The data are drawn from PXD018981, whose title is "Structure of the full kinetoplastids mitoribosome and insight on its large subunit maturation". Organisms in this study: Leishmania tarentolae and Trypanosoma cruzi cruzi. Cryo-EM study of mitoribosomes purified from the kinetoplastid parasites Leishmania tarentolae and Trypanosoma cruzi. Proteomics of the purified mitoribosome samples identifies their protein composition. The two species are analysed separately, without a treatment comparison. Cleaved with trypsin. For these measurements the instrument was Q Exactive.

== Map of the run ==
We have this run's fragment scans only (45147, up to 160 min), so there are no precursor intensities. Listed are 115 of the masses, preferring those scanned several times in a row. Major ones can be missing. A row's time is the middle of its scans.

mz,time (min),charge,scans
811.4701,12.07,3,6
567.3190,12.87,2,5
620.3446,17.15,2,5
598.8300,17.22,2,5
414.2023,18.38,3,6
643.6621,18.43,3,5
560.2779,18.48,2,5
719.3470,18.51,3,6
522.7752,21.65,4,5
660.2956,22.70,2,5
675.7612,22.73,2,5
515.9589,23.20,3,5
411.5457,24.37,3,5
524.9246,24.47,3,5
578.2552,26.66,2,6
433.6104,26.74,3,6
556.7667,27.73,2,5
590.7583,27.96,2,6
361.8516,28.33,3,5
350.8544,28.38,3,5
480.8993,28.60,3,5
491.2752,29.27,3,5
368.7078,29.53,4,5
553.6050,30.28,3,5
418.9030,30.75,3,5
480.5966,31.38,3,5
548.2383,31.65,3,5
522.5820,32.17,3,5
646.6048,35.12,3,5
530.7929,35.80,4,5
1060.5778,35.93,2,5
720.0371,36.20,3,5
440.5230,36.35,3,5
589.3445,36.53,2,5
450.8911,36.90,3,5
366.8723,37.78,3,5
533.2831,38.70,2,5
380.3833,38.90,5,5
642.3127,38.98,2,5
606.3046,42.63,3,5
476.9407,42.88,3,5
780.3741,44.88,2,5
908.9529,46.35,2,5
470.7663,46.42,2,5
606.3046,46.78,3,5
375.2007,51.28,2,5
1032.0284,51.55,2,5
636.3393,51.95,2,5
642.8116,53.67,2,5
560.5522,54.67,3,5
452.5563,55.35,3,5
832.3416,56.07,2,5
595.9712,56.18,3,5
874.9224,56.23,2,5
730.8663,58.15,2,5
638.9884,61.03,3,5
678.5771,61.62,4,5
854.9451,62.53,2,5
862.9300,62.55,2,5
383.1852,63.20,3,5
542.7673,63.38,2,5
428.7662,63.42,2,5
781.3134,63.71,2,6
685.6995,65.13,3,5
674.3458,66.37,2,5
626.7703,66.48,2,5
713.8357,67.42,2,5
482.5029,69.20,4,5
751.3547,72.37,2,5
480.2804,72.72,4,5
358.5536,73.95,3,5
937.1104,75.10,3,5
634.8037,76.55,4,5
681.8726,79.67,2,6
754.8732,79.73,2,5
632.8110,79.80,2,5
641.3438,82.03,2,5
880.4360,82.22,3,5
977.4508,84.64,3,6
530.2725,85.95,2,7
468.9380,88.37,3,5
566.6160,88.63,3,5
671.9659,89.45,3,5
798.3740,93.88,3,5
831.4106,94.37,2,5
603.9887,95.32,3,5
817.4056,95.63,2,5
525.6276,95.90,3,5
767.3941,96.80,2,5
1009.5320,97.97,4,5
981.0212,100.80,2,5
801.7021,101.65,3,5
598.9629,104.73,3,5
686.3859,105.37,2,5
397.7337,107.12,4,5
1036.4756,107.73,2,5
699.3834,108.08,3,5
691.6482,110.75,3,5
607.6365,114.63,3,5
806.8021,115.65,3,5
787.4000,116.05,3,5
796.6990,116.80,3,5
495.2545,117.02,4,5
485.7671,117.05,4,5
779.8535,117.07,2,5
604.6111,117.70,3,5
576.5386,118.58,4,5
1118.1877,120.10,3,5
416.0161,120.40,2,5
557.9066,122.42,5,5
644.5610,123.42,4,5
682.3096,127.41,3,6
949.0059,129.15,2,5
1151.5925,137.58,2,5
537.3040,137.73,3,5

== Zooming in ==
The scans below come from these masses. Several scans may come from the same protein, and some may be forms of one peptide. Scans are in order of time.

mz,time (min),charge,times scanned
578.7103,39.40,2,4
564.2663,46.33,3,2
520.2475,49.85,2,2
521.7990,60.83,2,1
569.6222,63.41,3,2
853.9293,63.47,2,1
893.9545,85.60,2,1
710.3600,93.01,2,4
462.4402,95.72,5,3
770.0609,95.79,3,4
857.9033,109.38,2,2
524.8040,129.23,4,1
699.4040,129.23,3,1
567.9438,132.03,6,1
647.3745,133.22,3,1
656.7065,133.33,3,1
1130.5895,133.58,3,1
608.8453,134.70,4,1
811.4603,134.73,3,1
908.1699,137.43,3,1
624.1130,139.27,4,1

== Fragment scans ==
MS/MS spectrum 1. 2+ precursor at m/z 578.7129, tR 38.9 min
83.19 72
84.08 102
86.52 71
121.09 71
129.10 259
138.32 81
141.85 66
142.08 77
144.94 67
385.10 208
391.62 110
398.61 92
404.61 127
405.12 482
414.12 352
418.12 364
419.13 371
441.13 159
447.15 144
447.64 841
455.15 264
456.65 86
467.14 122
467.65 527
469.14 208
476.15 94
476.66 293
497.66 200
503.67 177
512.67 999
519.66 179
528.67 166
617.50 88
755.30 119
Peak labels: none
Suggested sequence: unidentified

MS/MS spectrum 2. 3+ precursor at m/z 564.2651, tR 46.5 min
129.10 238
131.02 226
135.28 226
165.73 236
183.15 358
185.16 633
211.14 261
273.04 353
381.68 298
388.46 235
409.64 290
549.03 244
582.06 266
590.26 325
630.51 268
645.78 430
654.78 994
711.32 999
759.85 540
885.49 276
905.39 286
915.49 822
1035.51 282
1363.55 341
Peak labels: 381.68 [y(6)²⁺], 590.26 [y(10)²⁺], 654.78 [y(11)²⁺ +E], 711.32 [y(12)²⁺ +L], 759.85 [y(13)²⁺ +P], 645.78 [y(11)-H2O²⁺]
Suggested sequence: ATPLESQSDAAC(+57.02)RER
ID confidence: 0.90
Protein: Cysteine dioxygenase (ECC02_008657, A0A7J6XW18, Trypanosoma cruzi)

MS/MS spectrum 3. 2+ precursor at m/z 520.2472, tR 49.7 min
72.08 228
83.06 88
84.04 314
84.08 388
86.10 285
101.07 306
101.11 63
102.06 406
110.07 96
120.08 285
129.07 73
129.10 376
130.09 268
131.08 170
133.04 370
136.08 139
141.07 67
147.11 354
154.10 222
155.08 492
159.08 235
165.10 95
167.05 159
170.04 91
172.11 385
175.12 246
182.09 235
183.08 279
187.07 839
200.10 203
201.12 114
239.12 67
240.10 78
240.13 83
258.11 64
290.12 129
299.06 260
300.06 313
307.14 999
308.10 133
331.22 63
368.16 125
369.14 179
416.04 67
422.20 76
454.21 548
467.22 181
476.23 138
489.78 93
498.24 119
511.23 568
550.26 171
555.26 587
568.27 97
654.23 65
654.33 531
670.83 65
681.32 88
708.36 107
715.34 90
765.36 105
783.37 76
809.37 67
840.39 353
Peak labels: 147.11 [y(1) +K], 307.14 [y(2) +C(+57.02)], 454.21 [y(3) +F], 555.26 [y(4) +T], 654.33 [y(5) +V], 783.37 [y(6) +E], 840.39 [y(7) +G], 200.10 [b(2) +QA], 129.10 [y(1)-H2O], 130.09 [y(1)-NH3], 290.12 [y(2)-NH3], 765.36 [y(6)-H2O], 182.09 [b(2)-H2O], 183.08 [b(2)-NH3], 239.12 [b(3)-H2O], 240.10 [b(3)-NH3], 368.16 [b(4)-H2O], 369.14 [b(4)-NH3], 467.22 [b(5)-H2O], 568.27 [b(6)-H2O], 715.34 [b(7)-H2O], 101.07 [a(1)], 172.11 [a(2)], 129.07 [int AG], 159.08 [int GE-CO], 187.07 [int GE], 201.12 [int VT], 258.11 [int AGE], 308.10 [int FC(+57.02)], 72.08 [immonium V], 84.04 [immonium E-H2O], 84.08 [immonium K-NH3], 101.11 [immonium K], 102.06 [immonium E], 120.08 [immonium F], 133.04 [immonium C(cam)]
Suggested sequence: QAGEVTFC(+57.02)K
ID confidence: 0.99
Protein: Putative MRB1-associated protein (C3747_19g258, A0A2V2XA66, Trypanosoma cruzi)

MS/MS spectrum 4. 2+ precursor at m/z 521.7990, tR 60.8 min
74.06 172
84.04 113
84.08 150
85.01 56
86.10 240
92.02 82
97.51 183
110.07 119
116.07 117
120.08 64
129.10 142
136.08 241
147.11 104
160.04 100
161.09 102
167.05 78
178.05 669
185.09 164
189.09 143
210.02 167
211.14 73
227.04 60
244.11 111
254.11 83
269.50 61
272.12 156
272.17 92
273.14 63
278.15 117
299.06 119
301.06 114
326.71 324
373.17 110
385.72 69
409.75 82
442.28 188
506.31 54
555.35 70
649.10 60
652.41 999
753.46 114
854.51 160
Peak labels: 272.17 [y(2) +PR], 442.28 [y(4) +AV], 555.35 [y(5) +I], 652.41 [y(6) +P], 326.71 [y(6)²⁺], 753.46 [y(7) +T], 854.51 [y(8) +T], 189.09 [b(2) +TS], 272.12 [b(3)-H2O], 373.17 [b(4)-H2O], 74.06 [a(1)], 161.09 [a(2)], 211.14 [int PI], 86.10 [immonium L/I]
Suggested sequence: TSTTPIAVPR
ID confidence: 0.99
Protein: Thioredoxin-like fold domain-containing protein (C3747_11g544, A0A2V2XEX7, Trypanosoma cruzi)

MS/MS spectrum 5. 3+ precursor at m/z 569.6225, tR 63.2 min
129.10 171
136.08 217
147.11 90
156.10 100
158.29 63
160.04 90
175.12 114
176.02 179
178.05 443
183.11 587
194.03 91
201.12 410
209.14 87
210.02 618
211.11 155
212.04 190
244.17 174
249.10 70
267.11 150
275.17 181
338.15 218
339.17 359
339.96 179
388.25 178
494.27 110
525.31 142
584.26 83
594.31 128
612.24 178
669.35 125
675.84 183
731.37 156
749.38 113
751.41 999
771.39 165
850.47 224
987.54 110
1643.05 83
Peak labels: 147.11 [y(1) +K], 275.17 [y(3) +GA], 388.25 [y(4) +L], 525.31 [y(5) +H], 751.41 [y(7) +PE], 850.47 [y(8) +V], 987.54 [y(9) +H], 494.27 [y(9)²⁺], 594.31 [y(11)²⁺ +AE], 675.84 [y(12)²⁺ +Y], 129.10 [y(1)-H2O], 211.11 [b(2)-H2O], 339.17 [b(3)-H2O], 201.12 [a(2)], 249.10 [int EH-H2O], 267.11 [int EH], 338.15 [int AEH], 136.08 [immonium Y]
Suggested sequence: EVQYAEHVPEHLGAK
ID confidence: 0.99
Protein: Uncharacterized protein (C3747_22g71, A0A2V2X868, Trypanosoma cruzi)

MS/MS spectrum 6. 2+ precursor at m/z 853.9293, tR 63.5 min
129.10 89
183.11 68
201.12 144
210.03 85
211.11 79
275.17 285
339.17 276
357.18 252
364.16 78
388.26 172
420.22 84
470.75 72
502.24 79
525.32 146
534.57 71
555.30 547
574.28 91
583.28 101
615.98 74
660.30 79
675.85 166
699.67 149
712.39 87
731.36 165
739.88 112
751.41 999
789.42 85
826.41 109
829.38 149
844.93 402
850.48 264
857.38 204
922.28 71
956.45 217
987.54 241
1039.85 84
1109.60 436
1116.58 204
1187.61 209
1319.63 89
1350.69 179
Same neutral mass as scan 5, at another charge and at about the same time. The peaks in common include that scan's y(3), y(4), y(5), y(7), y(8), y(9) and y(12)²⁺.
Peak labels: 275.17 [y(3) +GAK], 388.26 [y(4) +L], 525.32 [y(5) +H], 751.41 [y(7) +PE], 850.48 [y(8) +V], 987.54 [y(9) +H], 1116.58 [y(10) +E], 1187.61 [y(11) +A], 1350.69 [y(12) +Y], 675.85 [y(12)²⁺], 739.88 [y(13)²⁺ +Q], 789.42 [y(14)²⁺ +V], 357.18 [b(3) +EVQ], 857.38 [b(7)], 956.45 [b(8) +V], 1319.63 [b(11) +PEH], 660.30 [b(11)²⁺], 129.10 [y(1)-H2O], 731.36 [y(13)-NH3²⁺], 211.11 [b(2)-H2O], 339.17 [b(3)-H2O], 502.24 [b(4)-H2O], 201.12 [a(2)], 829.38 [a(7)], 844.93 [p-H2O²⁺]
Suggested sequence: EVQYAEHVPEHLGAK
ID confidence: 0.99
Protein: Uncharacterized protein (C3747_22g71, A0A2V2X868, Trypanosoma cruzi)

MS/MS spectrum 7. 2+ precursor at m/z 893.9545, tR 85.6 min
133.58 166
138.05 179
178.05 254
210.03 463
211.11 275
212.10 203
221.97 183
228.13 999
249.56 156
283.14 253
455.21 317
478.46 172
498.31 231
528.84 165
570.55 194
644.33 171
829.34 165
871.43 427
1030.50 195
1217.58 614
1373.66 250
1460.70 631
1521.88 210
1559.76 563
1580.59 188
Peak labels: 498.31 [y(4)], 1217.58 [y(10)], 1373.66 [y(12) +GV], 1460.70 [y(13) +S], 1559.76 [y(14) +V], 228.13 [b(2) +VQ], 211.11 [b(2)-NH3]
Suggested sequence: VQVSGVSDETTWHTLK
ID confidence: 0.90
Protein: Putative MRB1-associated protein (C3747_19g258, A0A2V2XA66, Trypanosoma cruzi)

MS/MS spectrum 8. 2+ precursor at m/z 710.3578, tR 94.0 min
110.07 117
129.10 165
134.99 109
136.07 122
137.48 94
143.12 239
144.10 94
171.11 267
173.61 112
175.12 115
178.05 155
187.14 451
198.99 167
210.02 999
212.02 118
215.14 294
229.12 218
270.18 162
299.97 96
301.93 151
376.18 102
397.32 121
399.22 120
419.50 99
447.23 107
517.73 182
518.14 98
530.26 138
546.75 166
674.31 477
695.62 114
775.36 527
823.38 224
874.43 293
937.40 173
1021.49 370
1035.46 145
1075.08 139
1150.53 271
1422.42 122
Peak labels: 175.12 [y(1) +R], 674.31 [y(6)], 775.36 [y(7) +T], 874.43 [y(8) +V], 1021.49 [y(9) +F], 1150.53 [y(10) +E], 171.11 [b(2) +AV], 270.18 [b(3) +V], 399.22 [b(4) +E], 143.12 [a(2)], 376.18 [int VEF]
Suggested sequence: AVVEFVTPEDASR
ID confidence: 0.99
Protein: Putative MRB1-associated protein (C3747_19g258, A0A2V2XA66, Trypanosoma cruzi)

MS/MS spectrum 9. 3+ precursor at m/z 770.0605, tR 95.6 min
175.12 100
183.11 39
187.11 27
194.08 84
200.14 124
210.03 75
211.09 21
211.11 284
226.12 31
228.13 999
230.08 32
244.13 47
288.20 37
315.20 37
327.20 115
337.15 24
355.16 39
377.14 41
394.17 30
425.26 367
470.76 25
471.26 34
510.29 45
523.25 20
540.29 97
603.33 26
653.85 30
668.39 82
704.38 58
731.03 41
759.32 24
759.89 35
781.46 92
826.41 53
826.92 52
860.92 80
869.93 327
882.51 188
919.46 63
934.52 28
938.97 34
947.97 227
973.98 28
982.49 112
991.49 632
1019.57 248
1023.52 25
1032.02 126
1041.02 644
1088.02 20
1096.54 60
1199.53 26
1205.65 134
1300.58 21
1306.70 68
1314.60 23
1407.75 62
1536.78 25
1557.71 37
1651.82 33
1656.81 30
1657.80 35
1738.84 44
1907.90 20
Compared with scan 7, this peptide measures about 521.27 Da heavier. The peaks in common include that scan's b(2). Shifted by that mass: scan 7's y(4) to 1019.57 (y(8) here), y(10) to 1738.84 (y(14) here).
Peak labels: 175.12 [y(1) +R], 288.20 [y(2) +L], 425.26 [y(3) +H], 540.29 [y(4) +D], 668.39 [y(5) +K], 781.46 [y(6) +L], 882.51 [y(7) +T], 1019.57 [y(8) +H], 510.29 [y(8)²⁺], 1205.65 [y(9) +W], 603.33 [y(9)²⁺], 1306.70 [y(10) +T], 653.85 [y(10)²⁺], 1407.75 [y(11) +T], 704.38 [y(11)²⁺], 1536.78 [y(12) +E], 1651.82 [y(13) +D], 826.41 [y(13)²⁺], 1738.84 [y(14) +S], 869.93 [y(14)²⁺], 919.46 [y(15)²⁺ +V], 947.97 [y(16)²⁺ +G], 991.49 [y(17)²⁺ +S], 1041.02 [y(18)²⁺ +V], 228.13 [b(2) +VQ], 327.20 [b(3) +V], 471.26 [b(5) +SG], 759.89 [y(12)-H2O²⁺], 860.92 [y(14)-H2O²⁺], 938.97 [y(16)-H2O²⁺], 982.49 [y(17)-H2O²⁺], 1032.02 [y(18)-H2O²⁺], 1096.54 [y(19)-NH3²⁺], 211.11 [b(2)-NH3], 200.14 [a(2)], 187.11 [int VS], 244.13 [int KD]
Suggested sequence: VQVSGVSDETTWHTLKDHLR
ID confidence: 0.99
Protein: Putative MRB1-associated protein (C3747_19g258, A0A2V2XA66, Trypanosoma cruzi)

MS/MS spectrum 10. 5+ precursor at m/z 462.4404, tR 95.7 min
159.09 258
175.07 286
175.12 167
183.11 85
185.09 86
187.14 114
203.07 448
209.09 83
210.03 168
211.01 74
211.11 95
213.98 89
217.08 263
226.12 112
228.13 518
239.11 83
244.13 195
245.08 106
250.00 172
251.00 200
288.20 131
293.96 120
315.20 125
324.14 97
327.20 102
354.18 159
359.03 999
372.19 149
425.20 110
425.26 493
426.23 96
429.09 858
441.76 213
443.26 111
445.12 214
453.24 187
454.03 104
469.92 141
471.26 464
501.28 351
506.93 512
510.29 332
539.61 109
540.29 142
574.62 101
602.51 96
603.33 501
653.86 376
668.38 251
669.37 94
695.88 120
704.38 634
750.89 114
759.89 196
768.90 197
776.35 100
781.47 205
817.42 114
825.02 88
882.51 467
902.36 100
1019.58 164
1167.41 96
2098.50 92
Same neutral mass as scan 9, at another charge and at about the same time. Recurring here: that scan's y(5), y(6), y(7), y(8), y(8)²⁺, y(9)²⁺, y(10)²⁺ and y(11)²⁺.
Peak labels: 175.12 [y(1) +R], 288.20 [y(2) +L], 425.26 [y(3) +H], 540.29 [y(4) +D], 668.38 [y(5) +K], 781.47 [y(6) +L], 882.51 [y(7) +T], 441.76 [y(7)²⁺], 1019.58 [y(8) +H], 510.29 [y(8)²⁺], 603.33 [y(9)²⁺ +W], 653.86 [y(10)²⁺ +T], 704.38 [y(11)²⁺ +T], 469.92 [y(11)³⁺], 768.90 [y(12)²⁺ +E], 228.13 [b(2) +VQ], 327.20 [b(3) +V], 471.26 [b(5) +SG], 501.28 [y(8)-H2O²⁺], 759.89 [y(12)-H2O²⁺], 817.42 [y(13)-H2O²⁺], 211.11 [b(2)-NH3], 453.24 [b(5)-H2O], 175.07 [int SD-CO], 203.07 [int SD], 217.08 [int DE-CO], 239.11 [int HT], 244.13 [int KD], 245.08 [int DE], 324.14 [int WH], 372.19 [int QVSG], 425.20 [int TWH], 159.09 [immonium W]
Suggested sequence: VQVSGVSDETTWHTLKDHLR
ID confidence: 0.99
Protein: Putative MRB1-associated protein (C3747_19g258, A0A2V2XA66, Trypanosoma cruzi)

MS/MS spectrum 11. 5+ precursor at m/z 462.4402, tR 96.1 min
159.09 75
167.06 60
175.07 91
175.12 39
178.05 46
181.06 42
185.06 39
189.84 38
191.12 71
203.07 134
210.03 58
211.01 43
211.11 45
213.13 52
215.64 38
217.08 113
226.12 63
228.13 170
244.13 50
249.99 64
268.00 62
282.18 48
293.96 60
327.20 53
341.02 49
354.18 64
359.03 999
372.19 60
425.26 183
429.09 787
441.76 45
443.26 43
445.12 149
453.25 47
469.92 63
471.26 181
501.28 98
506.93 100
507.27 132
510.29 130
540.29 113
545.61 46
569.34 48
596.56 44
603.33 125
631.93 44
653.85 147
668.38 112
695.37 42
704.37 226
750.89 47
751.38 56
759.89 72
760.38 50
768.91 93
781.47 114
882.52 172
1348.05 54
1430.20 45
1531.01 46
Same precursor as scan 10 and at about the same time. The peaks in common include that scan's y(7), y(7)²⁺, y(8)²⁺, y(9)²⁺, y(10)²⁺, y(11)²⁺, y(11)³⁺ and y(12)²⁺.
Peak labels: 175.12 [y(1) +R], 425.26 [y(3) +HL], 213.13 [y(3)²⁺], 540.29 [y(4) +D], 668.38 [y(5) +K], 781.47 [y(6) +L], 882.52 [y(7) +T], 441.76 [y(7)²⁺], 510.29 [y(8)²⁺ +H], 603.33 [y(9)²⁺ +W], 653.85 [y(10)²⁺ +T], 704.37 [y(11)²⁺ +T], 469.92 [y(11)³⁺], 768.91 [y(12)²⁺ +E], 228.13 [b(2) +VQ], 327.20 [b(3) +V], 471.26 [b(5) +SG], 501.28 [y(8)-H2O²⁺], 695.37 [y(11)-H2O²⁺], 759.89 [y(12)-H2O²⁺], 760.38 [y(12)-NH3²⁺], 211.11 [b(2)-NH3], 453.25 [b(5)-H2O], 443.26 [a(5)], 226.12 [int VSG-H2O], 244.13 [int VSG], 372.19 [int QVSG], 159.09 [immonium W]
Suggested sequence: VQVSGVSDETTWHTLKDHLR
ID confidence: 0.99
Protein: Putative MRB1-associated protein (C3747_19g258, A0A2V2XA66, Trypanosoma cruzi)

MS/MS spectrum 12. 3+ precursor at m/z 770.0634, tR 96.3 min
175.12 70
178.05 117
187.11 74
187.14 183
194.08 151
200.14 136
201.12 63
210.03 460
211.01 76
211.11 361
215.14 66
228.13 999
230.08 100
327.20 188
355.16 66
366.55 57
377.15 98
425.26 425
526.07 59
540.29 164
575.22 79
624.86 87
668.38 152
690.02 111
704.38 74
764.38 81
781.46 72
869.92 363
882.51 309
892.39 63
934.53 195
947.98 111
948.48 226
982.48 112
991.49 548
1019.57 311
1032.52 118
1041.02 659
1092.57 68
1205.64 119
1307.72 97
The same neutral mass as scan 10, at another charge. The peaks in common include scan 10's y(1), y(3), y(4), y(5), y(6), y(7), y(8) and y(11)²⁺.
Peak labels: 175.12 [y(1) +R], 425.26 [y(3) +HL], 540.29 [y(4) +D], 668.38 [y(5) +K], 781.46 [y(6) +L], 882.51 [y(7) +T], 1019.57 [y(8) +H], 1205.64 [y(9) +W], 704.38 [y(11)²⁺ +TT], 869.92 [y(14)²⁺ +SDE], 947.98 [y(16)²⁺ +GV], 991.49 [y(17)²⁺ +S], 1041.02 [y(18)²⁺ +V], 228.13 [b(2) +VQ], 327.20 [b(3) +V], 982.48 [y(17)-H2O²⁺], 1032.52 [y(18)-NH3²⁺], 211.11 [b(2)-NH3], 200.14 [a(2)], 764.38 [p-NH3³⁺], 187.11 [int VS], 187.14 [int TL-CO], 215.14 [int TL], 948.48 [y(16)²⁺ isotope]
Suggested sequence: VQVSGVSDETTWHTLKDHLR
ID confidence: 0.99
Protein: Putative MRB1-associated protein (C3747_19g258, A0A2V2XA66, Trypanosoma cruzi)

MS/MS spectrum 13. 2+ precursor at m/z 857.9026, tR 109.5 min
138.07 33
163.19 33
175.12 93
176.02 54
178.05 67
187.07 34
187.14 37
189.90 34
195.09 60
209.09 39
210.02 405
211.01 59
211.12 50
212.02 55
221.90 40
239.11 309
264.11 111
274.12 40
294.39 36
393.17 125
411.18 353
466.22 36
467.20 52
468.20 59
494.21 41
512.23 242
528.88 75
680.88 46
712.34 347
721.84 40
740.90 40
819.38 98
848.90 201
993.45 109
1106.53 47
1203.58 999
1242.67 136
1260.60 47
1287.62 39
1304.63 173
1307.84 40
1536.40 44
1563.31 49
Peak labels: 175.12 [y(1) +R], 819.38 [y(6)], 993.45 [y(8) +SS], 1106.53 [y(9) +L], 1203.58 [y(10) +P], 1304.63 [y(11) +T], 274.12 [b(2) +SW], 411.18 [b(3) +H], 512.23 [b(4) +T], 1287.62 [y(11)-NH3], 712.34 [y(12)-H2O²⁺], 393.17 [b(3)-H2O], 494.21 [b(4)-H2O], 848.90 [p-H2O²⁺], 211.12 [int HT-CO], 239.11 [int HT]
Suggested sequence: SWHTPLSSPTMWER
ID confidence: 0.99
Protein: Uncharacterized protein (C3747_22g71, A0A2V2X868, Trypanosoma cruzi)

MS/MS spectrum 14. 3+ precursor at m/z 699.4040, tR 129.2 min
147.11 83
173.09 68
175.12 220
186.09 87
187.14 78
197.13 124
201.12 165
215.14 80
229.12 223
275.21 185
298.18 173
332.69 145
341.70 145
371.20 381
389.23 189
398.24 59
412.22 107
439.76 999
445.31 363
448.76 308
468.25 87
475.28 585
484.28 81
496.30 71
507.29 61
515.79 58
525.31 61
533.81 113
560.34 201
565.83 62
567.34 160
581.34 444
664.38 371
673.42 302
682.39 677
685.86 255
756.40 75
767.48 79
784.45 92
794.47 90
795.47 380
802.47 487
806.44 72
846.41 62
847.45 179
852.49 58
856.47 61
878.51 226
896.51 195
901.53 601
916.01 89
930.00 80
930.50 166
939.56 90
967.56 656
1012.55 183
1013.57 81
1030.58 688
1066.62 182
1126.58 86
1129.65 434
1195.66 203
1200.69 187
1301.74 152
Peak labels: 147.11 [y(1) +K], 275.21 [y(2) +K], 445.31 [y(4) +GI], 560.34 [y(5) +D], 673.42 [y(6) +I], 802.47 [y(7) +E], 901.53 [y(8) +V], 1030.58 [y(9) +E], 515.79 [y(9)²⁺], 1129.65 [y(10) +V], 1200.69 [y(11) +A], 1301.74 [y(12) +T], 371.20 [b(3) +RVD], 468.25 [b(4) +P], 581.34 [b(5) +L], 682.39 [b(6) +T], 341.70 [b(6)²⁺], 795.47 [b(7) +L], 398.24 [b(7)²⁺], 896.51 [b(8) +T], 448.76 [b(8)²⁺], 967.56 [b(9) +A], 484.28 [b(9)²⁺], 1066.62 [b(10) +V], 533.81 [b(10)²⁺], 1195.66 [b(11) +E], 784.45 [y(7)-H2O], 664.38 [b(6)-H2O], 332.69 [b(6)-H2O²⁺], 389.23 [b(7)-H2O²⁺], 878.51 [b(8)-H2O], 439.76 [b(8)-H2O²⁺], 475.28 [b(9)-H2O²⁺], 525.31 [b(10)-NH3²⁺], 767.48 [a(7)], 939.56 [a(9)], 173.09 [int TA], 187.14 [int LT-CO], 197.13 [int LT-H2O], 201.12 [int VE-CO], 215.14 [int LT], 229.12 [int VE]
Suggested sequence: RVDPLTLTAVEVEIDGIKK
ID confidence: 0.99
Protein: Putative MRB1-associated protein (C3747_19g258, A0A2V2XA66, Trypanosoma cruzi)

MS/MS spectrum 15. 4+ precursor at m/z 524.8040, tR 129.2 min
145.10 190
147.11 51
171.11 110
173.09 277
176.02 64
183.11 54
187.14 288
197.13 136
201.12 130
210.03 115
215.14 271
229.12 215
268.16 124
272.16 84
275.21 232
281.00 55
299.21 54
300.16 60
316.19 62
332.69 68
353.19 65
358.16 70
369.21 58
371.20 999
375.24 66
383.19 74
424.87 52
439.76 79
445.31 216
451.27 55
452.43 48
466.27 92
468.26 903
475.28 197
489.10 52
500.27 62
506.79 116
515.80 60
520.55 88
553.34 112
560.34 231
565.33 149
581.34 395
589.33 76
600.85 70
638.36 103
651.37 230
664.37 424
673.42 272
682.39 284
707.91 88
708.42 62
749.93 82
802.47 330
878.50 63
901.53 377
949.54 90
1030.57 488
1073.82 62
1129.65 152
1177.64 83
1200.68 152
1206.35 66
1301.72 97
The same neutral mass as scan 14, at another charge and at about the same time. The peaks in common include scan 14's y(6), y(7), y(8), y(9), y(9)²⁺, y(10), y(11) and y(12).
Peak labels: 147.11 [y(1) +K], 275.21 [y(2) +K], 445.31 [y(4) +GI], 560.34 [y(5) +D], 673.42 [y(6) +I], 802.47 [y(7) +E], 268.16 [y(7)³⁺], 901.53 [y(8) +V], 451.27 [y(8)²⁺], 1030.57 [y(9) +E], 515.80 [y(9)²⁺], 1129.65 [y(10) +V], 565.33 [y(10)²⁺], 1200.68 [y(11) +A], 600.85 [y(11)²⁺], 1301.72 [y(12) +T], 651.37 [y(12)²⁺], 707.91 [y(13)²⁺ +L], 371.20 [b(3) +RVD], 468.26 [b(4) +P], 581.34 [b(5) +L], 682.39 [b(6) +T], 272.16 [y(5)-NH3²⁺], 506.79 [y(9)-H2O²⁺], 749.93 [y(14)-NH3²⁺], 353.19 [b(3)-H2O], 664.37 [b(6)-H2O], 332.69 [b(6)-H2O²⁺], 878.50 [b(8)-H2O], 439.76 [b(8)-H2O²⁺], 949.54 [b(9)-H2O], 475.28 [b(9)-H2O²⁺], 1177.64 [b(11)-H2O], 589.33 [b(11)-H2O²⁺], 553.34 [a(5)], 520.55 [p-NH3⁴⁺], 145.10 [int TA-CO], 171.11 [int AV], 173.09 [int TA], 187.14 [int LT-CO], 197.13 [int LT-H2O], 201.12 [int VE-CO], 215.14 [int LT], 229.12 [int VE], 300.16 [int AVE], 316.19 [int TLT], 358.16 [int EVE]
Suggested sequence: RVDPLTLTAVEVEIDGIKK
ID confidence: 0.99
Protein: Putative MRB1-associated protein (C3747_19g258, A0A2V2XA66, Trypanosoma cruzi)

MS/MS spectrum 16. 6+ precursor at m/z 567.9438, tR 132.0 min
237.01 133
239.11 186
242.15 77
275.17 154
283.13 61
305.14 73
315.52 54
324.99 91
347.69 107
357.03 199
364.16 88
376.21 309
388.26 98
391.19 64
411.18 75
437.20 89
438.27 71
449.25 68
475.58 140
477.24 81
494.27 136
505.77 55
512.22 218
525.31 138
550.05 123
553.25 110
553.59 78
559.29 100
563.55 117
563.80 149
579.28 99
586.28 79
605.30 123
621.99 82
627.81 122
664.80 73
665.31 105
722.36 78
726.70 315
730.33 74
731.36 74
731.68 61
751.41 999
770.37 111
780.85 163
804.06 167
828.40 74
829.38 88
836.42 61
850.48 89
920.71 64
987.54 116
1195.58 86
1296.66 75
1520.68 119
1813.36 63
Compared with scan 5, the neutral mass is about 1695.77 Da heavier. Recurring here: scan 5's y(3), y(4), y(5), y(7), y(8), y(9) and y(9)²⁺.
Peak labels: 275.17 [y(3) +GAK], 388.26 [y(4) +L], 525.31 [y(5) +H], 751.41 [y(7) +PE], 376.21 [y(7)²⁺], 850.48 [y(8) +V], 987.54 [y(9) +H], 494.27 [y(9)²⁺], 726.70 [y(18)³⁺], 770.37 [y(19)³⁺ +M], 804.06 [y(20)³⁺ +T], 836.42 [y(21)³⁺ +P], 411.18 [b(3) +SWH], 512.22 [b(4) +T], 305.14 [b(5)²⁺ +P], 722.36 [b(6) +L], 731.36 [y(13)-NH3²⁺], 239.11 [int HT], 242.15 [int LGA], 364.16 [int PEH], 391.19 [int VQY], 605.30 [int PEHLGA]
Suggested sequence: SWHTPLSSPTMWEREVQYAEHVPEHLGAK
ID confidence: 0.99
Protein: Uncharacterized protein (C3747_22g71, A0A2V2X868, Trypanosoma cruzi)

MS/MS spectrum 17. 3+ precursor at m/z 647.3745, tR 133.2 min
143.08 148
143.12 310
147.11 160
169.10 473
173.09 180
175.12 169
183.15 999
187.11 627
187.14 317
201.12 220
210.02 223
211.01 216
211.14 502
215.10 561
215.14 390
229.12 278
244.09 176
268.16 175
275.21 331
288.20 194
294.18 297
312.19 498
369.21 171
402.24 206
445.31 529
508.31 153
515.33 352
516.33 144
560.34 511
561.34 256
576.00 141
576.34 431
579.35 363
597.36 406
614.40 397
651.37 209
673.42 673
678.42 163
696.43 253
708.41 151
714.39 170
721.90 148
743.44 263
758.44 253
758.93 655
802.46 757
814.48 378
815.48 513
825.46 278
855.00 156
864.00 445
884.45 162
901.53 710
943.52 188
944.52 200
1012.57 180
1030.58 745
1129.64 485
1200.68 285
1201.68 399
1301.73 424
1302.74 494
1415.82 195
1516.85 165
Relative to scan 15, the neutral mass is about 156.09 Da lighter. Recurring here: that scan's y(6), y(7), y(8), y(9), y(10), y(11), y(12) and y(12)²⁺.
Peak labels: 147.11 [y(1) +K], 275.21 [y(2) +K], 445.31 [y(4) +GI], 560.34 [y(5) +D], 673.42 [y(6) +I], 802.46 [y(7) +E], 901.53 [y(8) +V], 1030.58 [y(9) +E], 1129.64 [y(10) +V], 1200.68 [y(11) +A], 1301.73 [y(12) +T], 651.37 [y(12)²⁺], 758.44 [y(14)²⁺ +TL], 576.00 [y(16)³⁺ +PL], 215.10 [b(2) +VD], 1012.57 [y(9)-H2O], 855.00 [y(16)-NH3²⁺], 187.11 [a(2)], 294.18 [int PLT-H2O], 312.19 [int PLT], 597.36 [int PLTLTA], 1201.68 [y(11) isotope], 1302.74 [y(12) isotope]
Suggested sequence: VDPLTLTAVEVEIDGIKK
ID confidence: 0.90
Protein: Putative MRB1-associated protein (C3747_19g258, A0A2V2XA66, Trypanosoma cruzi)

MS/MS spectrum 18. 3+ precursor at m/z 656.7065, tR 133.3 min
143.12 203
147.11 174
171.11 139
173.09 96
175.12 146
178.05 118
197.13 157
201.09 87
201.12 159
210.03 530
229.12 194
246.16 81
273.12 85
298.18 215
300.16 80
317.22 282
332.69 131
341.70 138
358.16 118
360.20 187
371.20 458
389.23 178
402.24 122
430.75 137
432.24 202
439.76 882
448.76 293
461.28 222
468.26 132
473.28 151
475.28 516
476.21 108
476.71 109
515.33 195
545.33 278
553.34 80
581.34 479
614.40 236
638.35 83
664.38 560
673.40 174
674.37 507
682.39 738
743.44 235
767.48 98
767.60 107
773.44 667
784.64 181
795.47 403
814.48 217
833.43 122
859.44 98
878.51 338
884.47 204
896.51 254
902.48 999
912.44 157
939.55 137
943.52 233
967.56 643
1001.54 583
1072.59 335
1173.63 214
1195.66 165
Compared with scan 15, the neutral mass is about 128.09 Da lighter. The peaks in common include that scan's b(3), b(4), b(5), b(6) and y(1). Shifted by that mass: scan 15's y(4) to 317.22 (y(3) here), y(5) to 432.24 (y(4) here), y(6) to 545.33 (y(5) here), y(7) to 674.37 (y(6) here), y(8) to 773.44 (y(7) here).
Peak labels: 147.11 [y(1) +K], 317.22 [y(3) +GI], 432.24 [y(4) +D], 545.33 [y(5) +I], 674.37 [y(6) +E], 773.44 [y(7) +V], 902.48 [y(8) +E], 1001.54 [y(9) +V], 1072.59 [y(10) +A], 1173.63 [y(11) +T], 371.20 [b(3) +RVD], 468.26 [b(4) +P], 581.34 [b(5) +L], 682.39 [b(6) +T], 341.70 [b(6)²⁺], 795.47 [b(7) +L], 896.51 [b(8) +T], 448.76 [b(8)²⁺], 967.56 [b(9) +A], 1195.66 [b(11) +VE], 884.47 [y(8)-H2O], 664.38 [b(6)-H2O], 332.69 [b(6)-H2O²⁺], 389.23 [b(7)-H2O²⁺], 878.51 [b(8)-H2O], 439.76 [b(8)-H2O²⁺], 475.28 [b(9)-H2O²⁺], 553.34 [a(5)], 143.12 [int AV-CO], 171.11 [int AV], 173.09 [int TA], 201.12 [int VE-CO], 229.12 [int VE], 300.16 [int AVE], 358.16 [int EVE]
Suggested sequence: RVDPLTLTAVEVEIDGIK
ID confidence: 0.99
Protein: Putative MRB1-associated protein (C3747_19g258, A0A2V2XA66, Trypanosoma cruzi)

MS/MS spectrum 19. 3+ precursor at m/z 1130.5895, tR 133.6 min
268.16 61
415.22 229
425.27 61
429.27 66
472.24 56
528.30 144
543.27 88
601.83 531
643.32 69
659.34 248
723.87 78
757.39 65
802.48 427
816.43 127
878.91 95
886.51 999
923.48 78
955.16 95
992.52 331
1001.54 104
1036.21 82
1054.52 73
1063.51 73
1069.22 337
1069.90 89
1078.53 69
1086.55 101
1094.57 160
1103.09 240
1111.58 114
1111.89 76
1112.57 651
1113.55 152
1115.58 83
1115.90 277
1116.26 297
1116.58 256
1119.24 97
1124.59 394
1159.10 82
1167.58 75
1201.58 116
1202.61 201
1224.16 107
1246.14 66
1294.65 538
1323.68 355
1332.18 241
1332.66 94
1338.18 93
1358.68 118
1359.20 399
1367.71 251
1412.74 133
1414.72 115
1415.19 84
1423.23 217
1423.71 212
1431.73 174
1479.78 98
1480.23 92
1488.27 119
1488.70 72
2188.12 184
Peak labels: 802.48 [y(7)], 601.83 [y(10)²⁺ +RED], 659.34 [y(11)²⁺ +D], 723.87 [y(12)²⁺ +E], 1103.09 [y(19)²⁺], 1224.16 [y(21)²⁺ +LE], 1332.18 [y(23)²⁺ +SE], 1367.71 [y(24)²⁺ +A], 1431.73 [y(25)²⁺ +Q], 1488.27 [y(26)²⁺ +L], 1069.22 [y(28)³⁺ +TE], 415.22 [b(4)], 528.30 [b(5) +L], 1414.72 [b(14)], 2188.12 [b(20)], 1094.57 [b(20)²⁺], 1294.65 [b(23)²⁺ +RED], 923.48 [y(15)-NH3²⁺], 1159.10 [y(20)-NH3²⁺], 1323.68 [y(23)-NH3²⁺], 1358.68 [y(24)-H2O²⁺], 1359.20 [y(24)-NH3²⁺], 1423.23 [y(25)-NH3²⁺], 1479.78 [y(26)-NH3²⁺], 268.16 [b(3)-H2O], 1167.58 [b(11)-H2O], 1124.59 [p-H2O³⁺], 472.24 [int TELQ]
Suggested sequence: AITELQASELEGATIFLREDREDTVLVNTR
ID confidence: 0.90
Protein: Putative MRB1-associated protein (C3747_19g258, A0A2V2XA66, Trypanosoma cruzi)

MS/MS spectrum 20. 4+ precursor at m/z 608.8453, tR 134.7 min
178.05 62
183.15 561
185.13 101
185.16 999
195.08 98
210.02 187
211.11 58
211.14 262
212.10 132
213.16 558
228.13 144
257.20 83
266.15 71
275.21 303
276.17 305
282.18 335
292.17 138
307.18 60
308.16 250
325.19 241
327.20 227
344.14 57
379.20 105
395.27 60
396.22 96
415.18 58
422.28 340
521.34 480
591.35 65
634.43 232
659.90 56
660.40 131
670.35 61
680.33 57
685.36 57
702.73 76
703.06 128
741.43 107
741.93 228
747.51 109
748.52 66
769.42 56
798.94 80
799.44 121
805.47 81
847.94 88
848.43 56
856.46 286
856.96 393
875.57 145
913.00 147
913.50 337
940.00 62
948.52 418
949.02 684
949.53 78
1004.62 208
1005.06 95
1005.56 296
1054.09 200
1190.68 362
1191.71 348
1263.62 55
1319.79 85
Peak labels: 275.21 [y(2) +KK], 422.28 [y(3) +F], 521.34 [y(4) +V], 634.43 [y(5) +I], 747.51 [y(6) +L], 875.57 [y(7) +Q], 1004.62 [y(8) +E], 1190.68 [y(9) +W], 659.90 [y(10)²⁺ +K], 741.43 [y(11)²⁺ +Y], 798.94 [y(12)²⁺ +D], 856.46 [y(13)²⁺ +D], 913.00 [y(14)²⁺ +I], 948.52 [y(15)²⁺ +A], 1005.06 [y(16)²⁺ +L], 702.73 [y(17)³⁺ +P], 213.16 [b(2) +VL], 327.20 [b(3) +N], 257.20 [y(2)-H2O], 847.94 [y(13)-NH3²⁺], 940.00 [y(15)-NH3²⁺], 591.35 [b(6)-NH3], 185.16 [a(2)], 183.15 [int PL-CO], 185.13 [int LA], 211.14 [int PL], 212.10 [int NP], 228.13 [int LN], 276.17 [int FK], 282.18 [int PLA], 292.17 [int YK], 325.19 [int LNP], 344.14 [int IDD], 395.27 [int PLAI], 396.22 [int NPLA], 415.18 [int AIDD], 703.06 [y(17)³⁺ isotope], 799.44 [y(12)²⁺ isotope], 856.96 [y(13)²⁺ isotope], 949.02 [y(15)²⁺ isotope]
Suggested sequence: VLNPLAIDDYKWEQLIVFKK
ID confidence: 0.99
Protein: Uncharacterized protein (C3747_22g71, A0A2V2X868, Trypanosoma cruzi)

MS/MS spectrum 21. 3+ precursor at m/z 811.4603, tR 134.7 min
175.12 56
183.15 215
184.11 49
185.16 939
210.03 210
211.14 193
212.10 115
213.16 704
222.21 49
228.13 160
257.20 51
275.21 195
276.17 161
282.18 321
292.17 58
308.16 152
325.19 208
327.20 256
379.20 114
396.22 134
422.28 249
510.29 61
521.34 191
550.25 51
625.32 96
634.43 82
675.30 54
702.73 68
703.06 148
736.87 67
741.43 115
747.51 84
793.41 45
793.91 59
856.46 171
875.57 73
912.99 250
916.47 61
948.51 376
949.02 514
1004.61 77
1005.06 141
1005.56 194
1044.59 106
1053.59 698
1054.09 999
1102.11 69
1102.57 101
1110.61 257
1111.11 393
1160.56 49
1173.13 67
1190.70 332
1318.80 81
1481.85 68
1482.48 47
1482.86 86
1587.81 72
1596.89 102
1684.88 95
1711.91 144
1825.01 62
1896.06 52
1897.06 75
Same neutral mass as scan 20, in a different charge state and at about the same time. Shared peaks include that scan's y(8), y(9), y(11)²⁺, y(13)²⁺, y(14)²⁺, y(15)²⁺, y(16)²⁺ and y(17)³⁺.
Peak labels: 275.21 [y(2) +KK], 422.28 [y(3) +F], 521.34 [y(4) +V], 634.43 [y(5) +I], 747.51 [y(6) +L], 875.57 [y(7) +Q], 1004.61 [y(8) +E], 1190.70 [y(9) +W], 1318.80 [y(10) +K], 1481.85 [y(11) +Y], 741.43 [y(11)²⁺], 1596.89 [y(12) +D], 1711.91 [y(13) +D], 856.46 [y(13)²⁺], 912.99 [y(14)²⁺ +I], 948.51 [y(15)²⁺ +A], 1005.06 [y(16)²⁺ +L], 1053.59 [y(17)²⁺ +P], 702.73 [y(17)³⁺], 1110.61 [y(18)²⁺ +N], 213.16 [b(2) +VL], 327.20 [b(3) +N], 257.20 [y(2)-H2O], 1044.59 [y(17)-H2O²⁺], 1102.11 [y(18)-NH3²⁺], 185.16 [a(2)], 183.15 [int PL-CO], 184.11 [int NP-CO], 211.14 [int PL], 212.10 [int NP], 228.13 [int LN], 276.17 [int FK], 282.18 [int PLA], 292.17 [int YK], 325.19 [int LNP], 396.22 [int NPLA], 510.29 [int PLAID], 625.32 [int PLAIDD], 703.06 [y(17)³⁺ isotope], 949.02 [y(15)²⁺ isotope], 1005.56 [y(16)²⁺ isotope], 1054.09 [y(17)²⁺ isotope], 1111.11 [y(18)²⁺ isotope], 1482.86 [y(11) isotope]
Suggested sequence: VLNPLAIDDYKWEQLIVFKK
ID confidence: 0.99
Protein: Uncharacterized protein (C3747_22g71, A0A2V2X868, Trypanosoma cruzi)

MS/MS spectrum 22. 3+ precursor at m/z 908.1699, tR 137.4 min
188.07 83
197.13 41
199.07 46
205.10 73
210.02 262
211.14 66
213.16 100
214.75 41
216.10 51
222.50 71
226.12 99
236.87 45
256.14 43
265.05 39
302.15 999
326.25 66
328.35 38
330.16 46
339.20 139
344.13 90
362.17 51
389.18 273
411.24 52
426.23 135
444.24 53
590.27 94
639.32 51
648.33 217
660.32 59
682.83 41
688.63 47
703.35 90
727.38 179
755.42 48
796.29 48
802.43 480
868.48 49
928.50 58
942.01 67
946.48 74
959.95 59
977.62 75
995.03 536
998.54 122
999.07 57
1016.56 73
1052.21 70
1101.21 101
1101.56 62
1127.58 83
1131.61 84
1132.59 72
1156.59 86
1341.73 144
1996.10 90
Peak labels: 205.10 [y(1) +W], 302.15 [y(2) +P], 389.18 [y(3) +S], 727.38 [y(6) +PIQ], 213.16 [b(2) +VL], 326.25 [b(3) +L], 977.62 [b(9)], 868.48 [b(16)²⁺], 942.01 [b(17)²⁺ +F], 1996.10 [b(18) +I], 998.54 [b(18)²⁺], 339.20 [int PIQ], 344.13 [int PMD], 362.17 [int DVF], 426.23 [int PIQS], 590.27 [int PMDVF]
Suggested sequence: VLLTPRPTVGKMPMDVFIPIQSPW
ID confidence: 0.90
Protein: Cysteine dioxygenase (ECC02_008657, A0A7J6XW18, Trypanosoma cruzi)
Probably co-isolated: GSVVNYNPPLGPADPLDTIPFFVHR (3+, m/z 908.14): 411.24 [y(3)], 802.43 [y(6)], 1016.56 [y(8)], 1341.73 [y(11)]

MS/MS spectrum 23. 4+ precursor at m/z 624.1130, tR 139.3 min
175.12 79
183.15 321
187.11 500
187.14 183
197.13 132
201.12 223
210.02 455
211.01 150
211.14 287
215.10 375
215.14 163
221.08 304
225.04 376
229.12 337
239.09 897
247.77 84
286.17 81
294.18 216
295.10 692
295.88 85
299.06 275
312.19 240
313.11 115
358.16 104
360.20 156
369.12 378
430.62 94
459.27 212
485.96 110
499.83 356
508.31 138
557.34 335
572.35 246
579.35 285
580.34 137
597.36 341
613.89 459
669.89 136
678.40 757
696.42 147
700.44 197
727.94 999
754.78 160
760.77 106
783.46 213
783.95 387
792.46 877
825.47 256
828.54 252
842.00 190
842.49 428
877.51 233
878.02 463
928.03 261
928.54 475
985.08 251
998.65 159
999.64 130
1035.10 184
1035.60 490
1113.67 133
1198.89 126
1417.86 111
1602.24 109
Relative to scan 17, the neutral mass is about 553.32 Da heavier. Recurring here: scan 17's b(2). Shifted by that mass, divided by the ion's charge: that scan's y(1) to 700.44 (y(6) here), y(2) to 828.54 (y(7) here), y(4) to 998.65 (y(9) here), y(5) to 1113.67 (y(10) here), y(12)²⁺ to 928.03 (y(17)²⁺ here).
Peak labels: 175.12 [y(1) +R], 360.20 [y(3) +GQ], 459.27 [y(4) +V], 572.35 [y(5) +L], 700.44 [y(6) +K], 828.54 [y(7) +K], 998.65 [y(9) +GI], 499.83 [y(9)²⁺], 1113.67 [y(10) +D], 557.34 [y(10)²⁺], 613.89 [y(11)²⁺ +I], 678.40 [y(12)²⁺ +E], 727.94 [y(13)²⁺ +V], 792.46 [y(14)²⁺ +E], 842.00 [y(15)²⁺ +V], 877.51 [y(16)²⁺ +A], 928.03 [y(17)²⁺ +T], 1035.10 [y(19)²⁺ +TL], 215.10 [b(2) +VD], 669.89 [y(12)-NH3²⁺], 783.46 [y(14)-H2O²⁺], 783.95 [y(14)-NH3²⁺], 187.11 [a(2)], 183.15 [int PL-CO], 187.14 [int LT-CO], 197.13 [int LT-H2O], 201.12 [int VE-CO], 211.14 [int PL], 215.14 [int LT], 229.12 [int VE], 294.18 [int PLT-H2O], 312.19 [int PLT], 358.16 [int EVE], 597.36 [int PLTLTA], 878.02 [y(16)²⁺ isotope], 928.54 [y(17)²⁺ isotope]
Suggested sequence: VDPLTLTAVEVEIDGIKKLVGQR
ID confidence: 0.99
Protein: Putative MRB1-associated protein (C3747_19g258, A0A2V2XA66, Trypanosoma cruzi)

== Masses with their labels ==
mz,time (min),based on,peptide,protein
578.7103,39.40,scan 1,unknown,-
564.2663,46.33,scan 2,ATPLESQSDAAC(+57.02)RER,Cysteine dioxygenase (A0A7J6XW18)
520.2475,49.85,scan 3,QAGEVTFC(+57.02)K,Putative MRB1-associated protein (A0A2V2XA66)
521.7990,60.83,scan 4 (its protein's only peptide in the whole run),TSTTPIAVPR,Thioredoxin-like fold domain-containing protein (A0A2V2XEX7) (rests on one peptide)
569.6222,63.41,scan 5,EVQYAEHVPEHLGAK,Uncharacterized protein (A0A2V2X868)
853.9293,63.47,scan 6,EVQYAEHVPEHLGAK,Uncharacterized protein (A0A2V2X868)
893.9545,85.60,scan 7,VQVSGVSDETTWHTLK,Putative MRB1-associated protein (A0A2V2XA66)
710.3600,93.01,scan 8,AVVEFVTPEDASR,Putative MRB1-associated protein (A0A2V2XA66)
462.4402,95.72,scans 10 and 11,VQVSGVSDETTWHTLKDHLR,Putative MRB1-associated protein (A0A2V2XA66)
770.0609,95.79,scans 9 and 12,VQVSGVSDETTWHTLKDHLR,Putative MRB1-associated protein (A0A2V2XA66)
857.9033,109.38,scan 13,SWHTPLSSPTMWER,Uncharacterized protein (A0A2V2X868)
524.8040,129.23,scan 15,RVDPLTLTAVEVEIDGIKK,Putative MRB1-associated protein (A0A2V2XA66)
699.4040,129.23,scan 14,RVDPLTLTAVEVEIDGIKK,Putative MRB1-associated protein (A0A2V2XA66)
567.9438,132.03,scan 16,SWHTPLSSPTMWEREVQYAEHVPEHLGAK,Uncharacterized protein (A0A2V2X868)
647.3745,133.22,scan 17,VDPLTLTAVEVEIDGIKK,Putative MRB1-associated protein (A0A2V2XA66)
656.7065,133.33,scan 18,RVDPLTLTAVEVEIDGIK,Putative MRB1-associated protein (A0A2V2XA66)
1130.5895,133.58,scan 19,AITELQASELEGATIFLREDREDTVLVNTR,Putative MRB1-associated protein (A0A2V2XA66)
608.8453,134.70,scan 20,VLNPLAIDDYKWEQLIVFKK,Uncharacterized protein (A0A2V2X868)
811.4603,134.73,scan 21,VLNPLAIDDYKWEQLIVFKK,Uncharacterized protein (A0A2V2X868)
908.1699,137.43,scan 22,VLLTPRPTVGKMPMDVFIPIQSPW,Cysteine dioxygenase (A0A7J6XW18)
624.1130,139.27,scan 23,VDPLTLTAVEVEIDGIKKLVGQR,Putative MRB1-associated protein (A0A2V2XA66)

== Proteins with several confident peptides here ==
- Scans 2 and 22: 2 peptides of Cysteine dioxygenase (ECC02_008657, A0A7J6XW18, Trypanosoma cruzi). These scans cover residues 223-237 and 244-267 of its 267 residues.
- Scans 3, 7, 8, 9, 10, 11, 12, 14, 15, 17, 18, 19 and 23: 9 peptides of Putative MRB1-associated protein (C3747_19g258, A0A2V2XA66, Trypanosoma cruzi). These scans cover residues 198-250 and 257-299 of its 349 residues.
- Scans 5, 6, 13, 16, 20 and 21: 4 peptides of Uncharacterized protein (C3747_22g71, A0A2V2X868, Trypanosoma cruzi). These scans cover residues 132-160 and 278-297 of its 311 residues.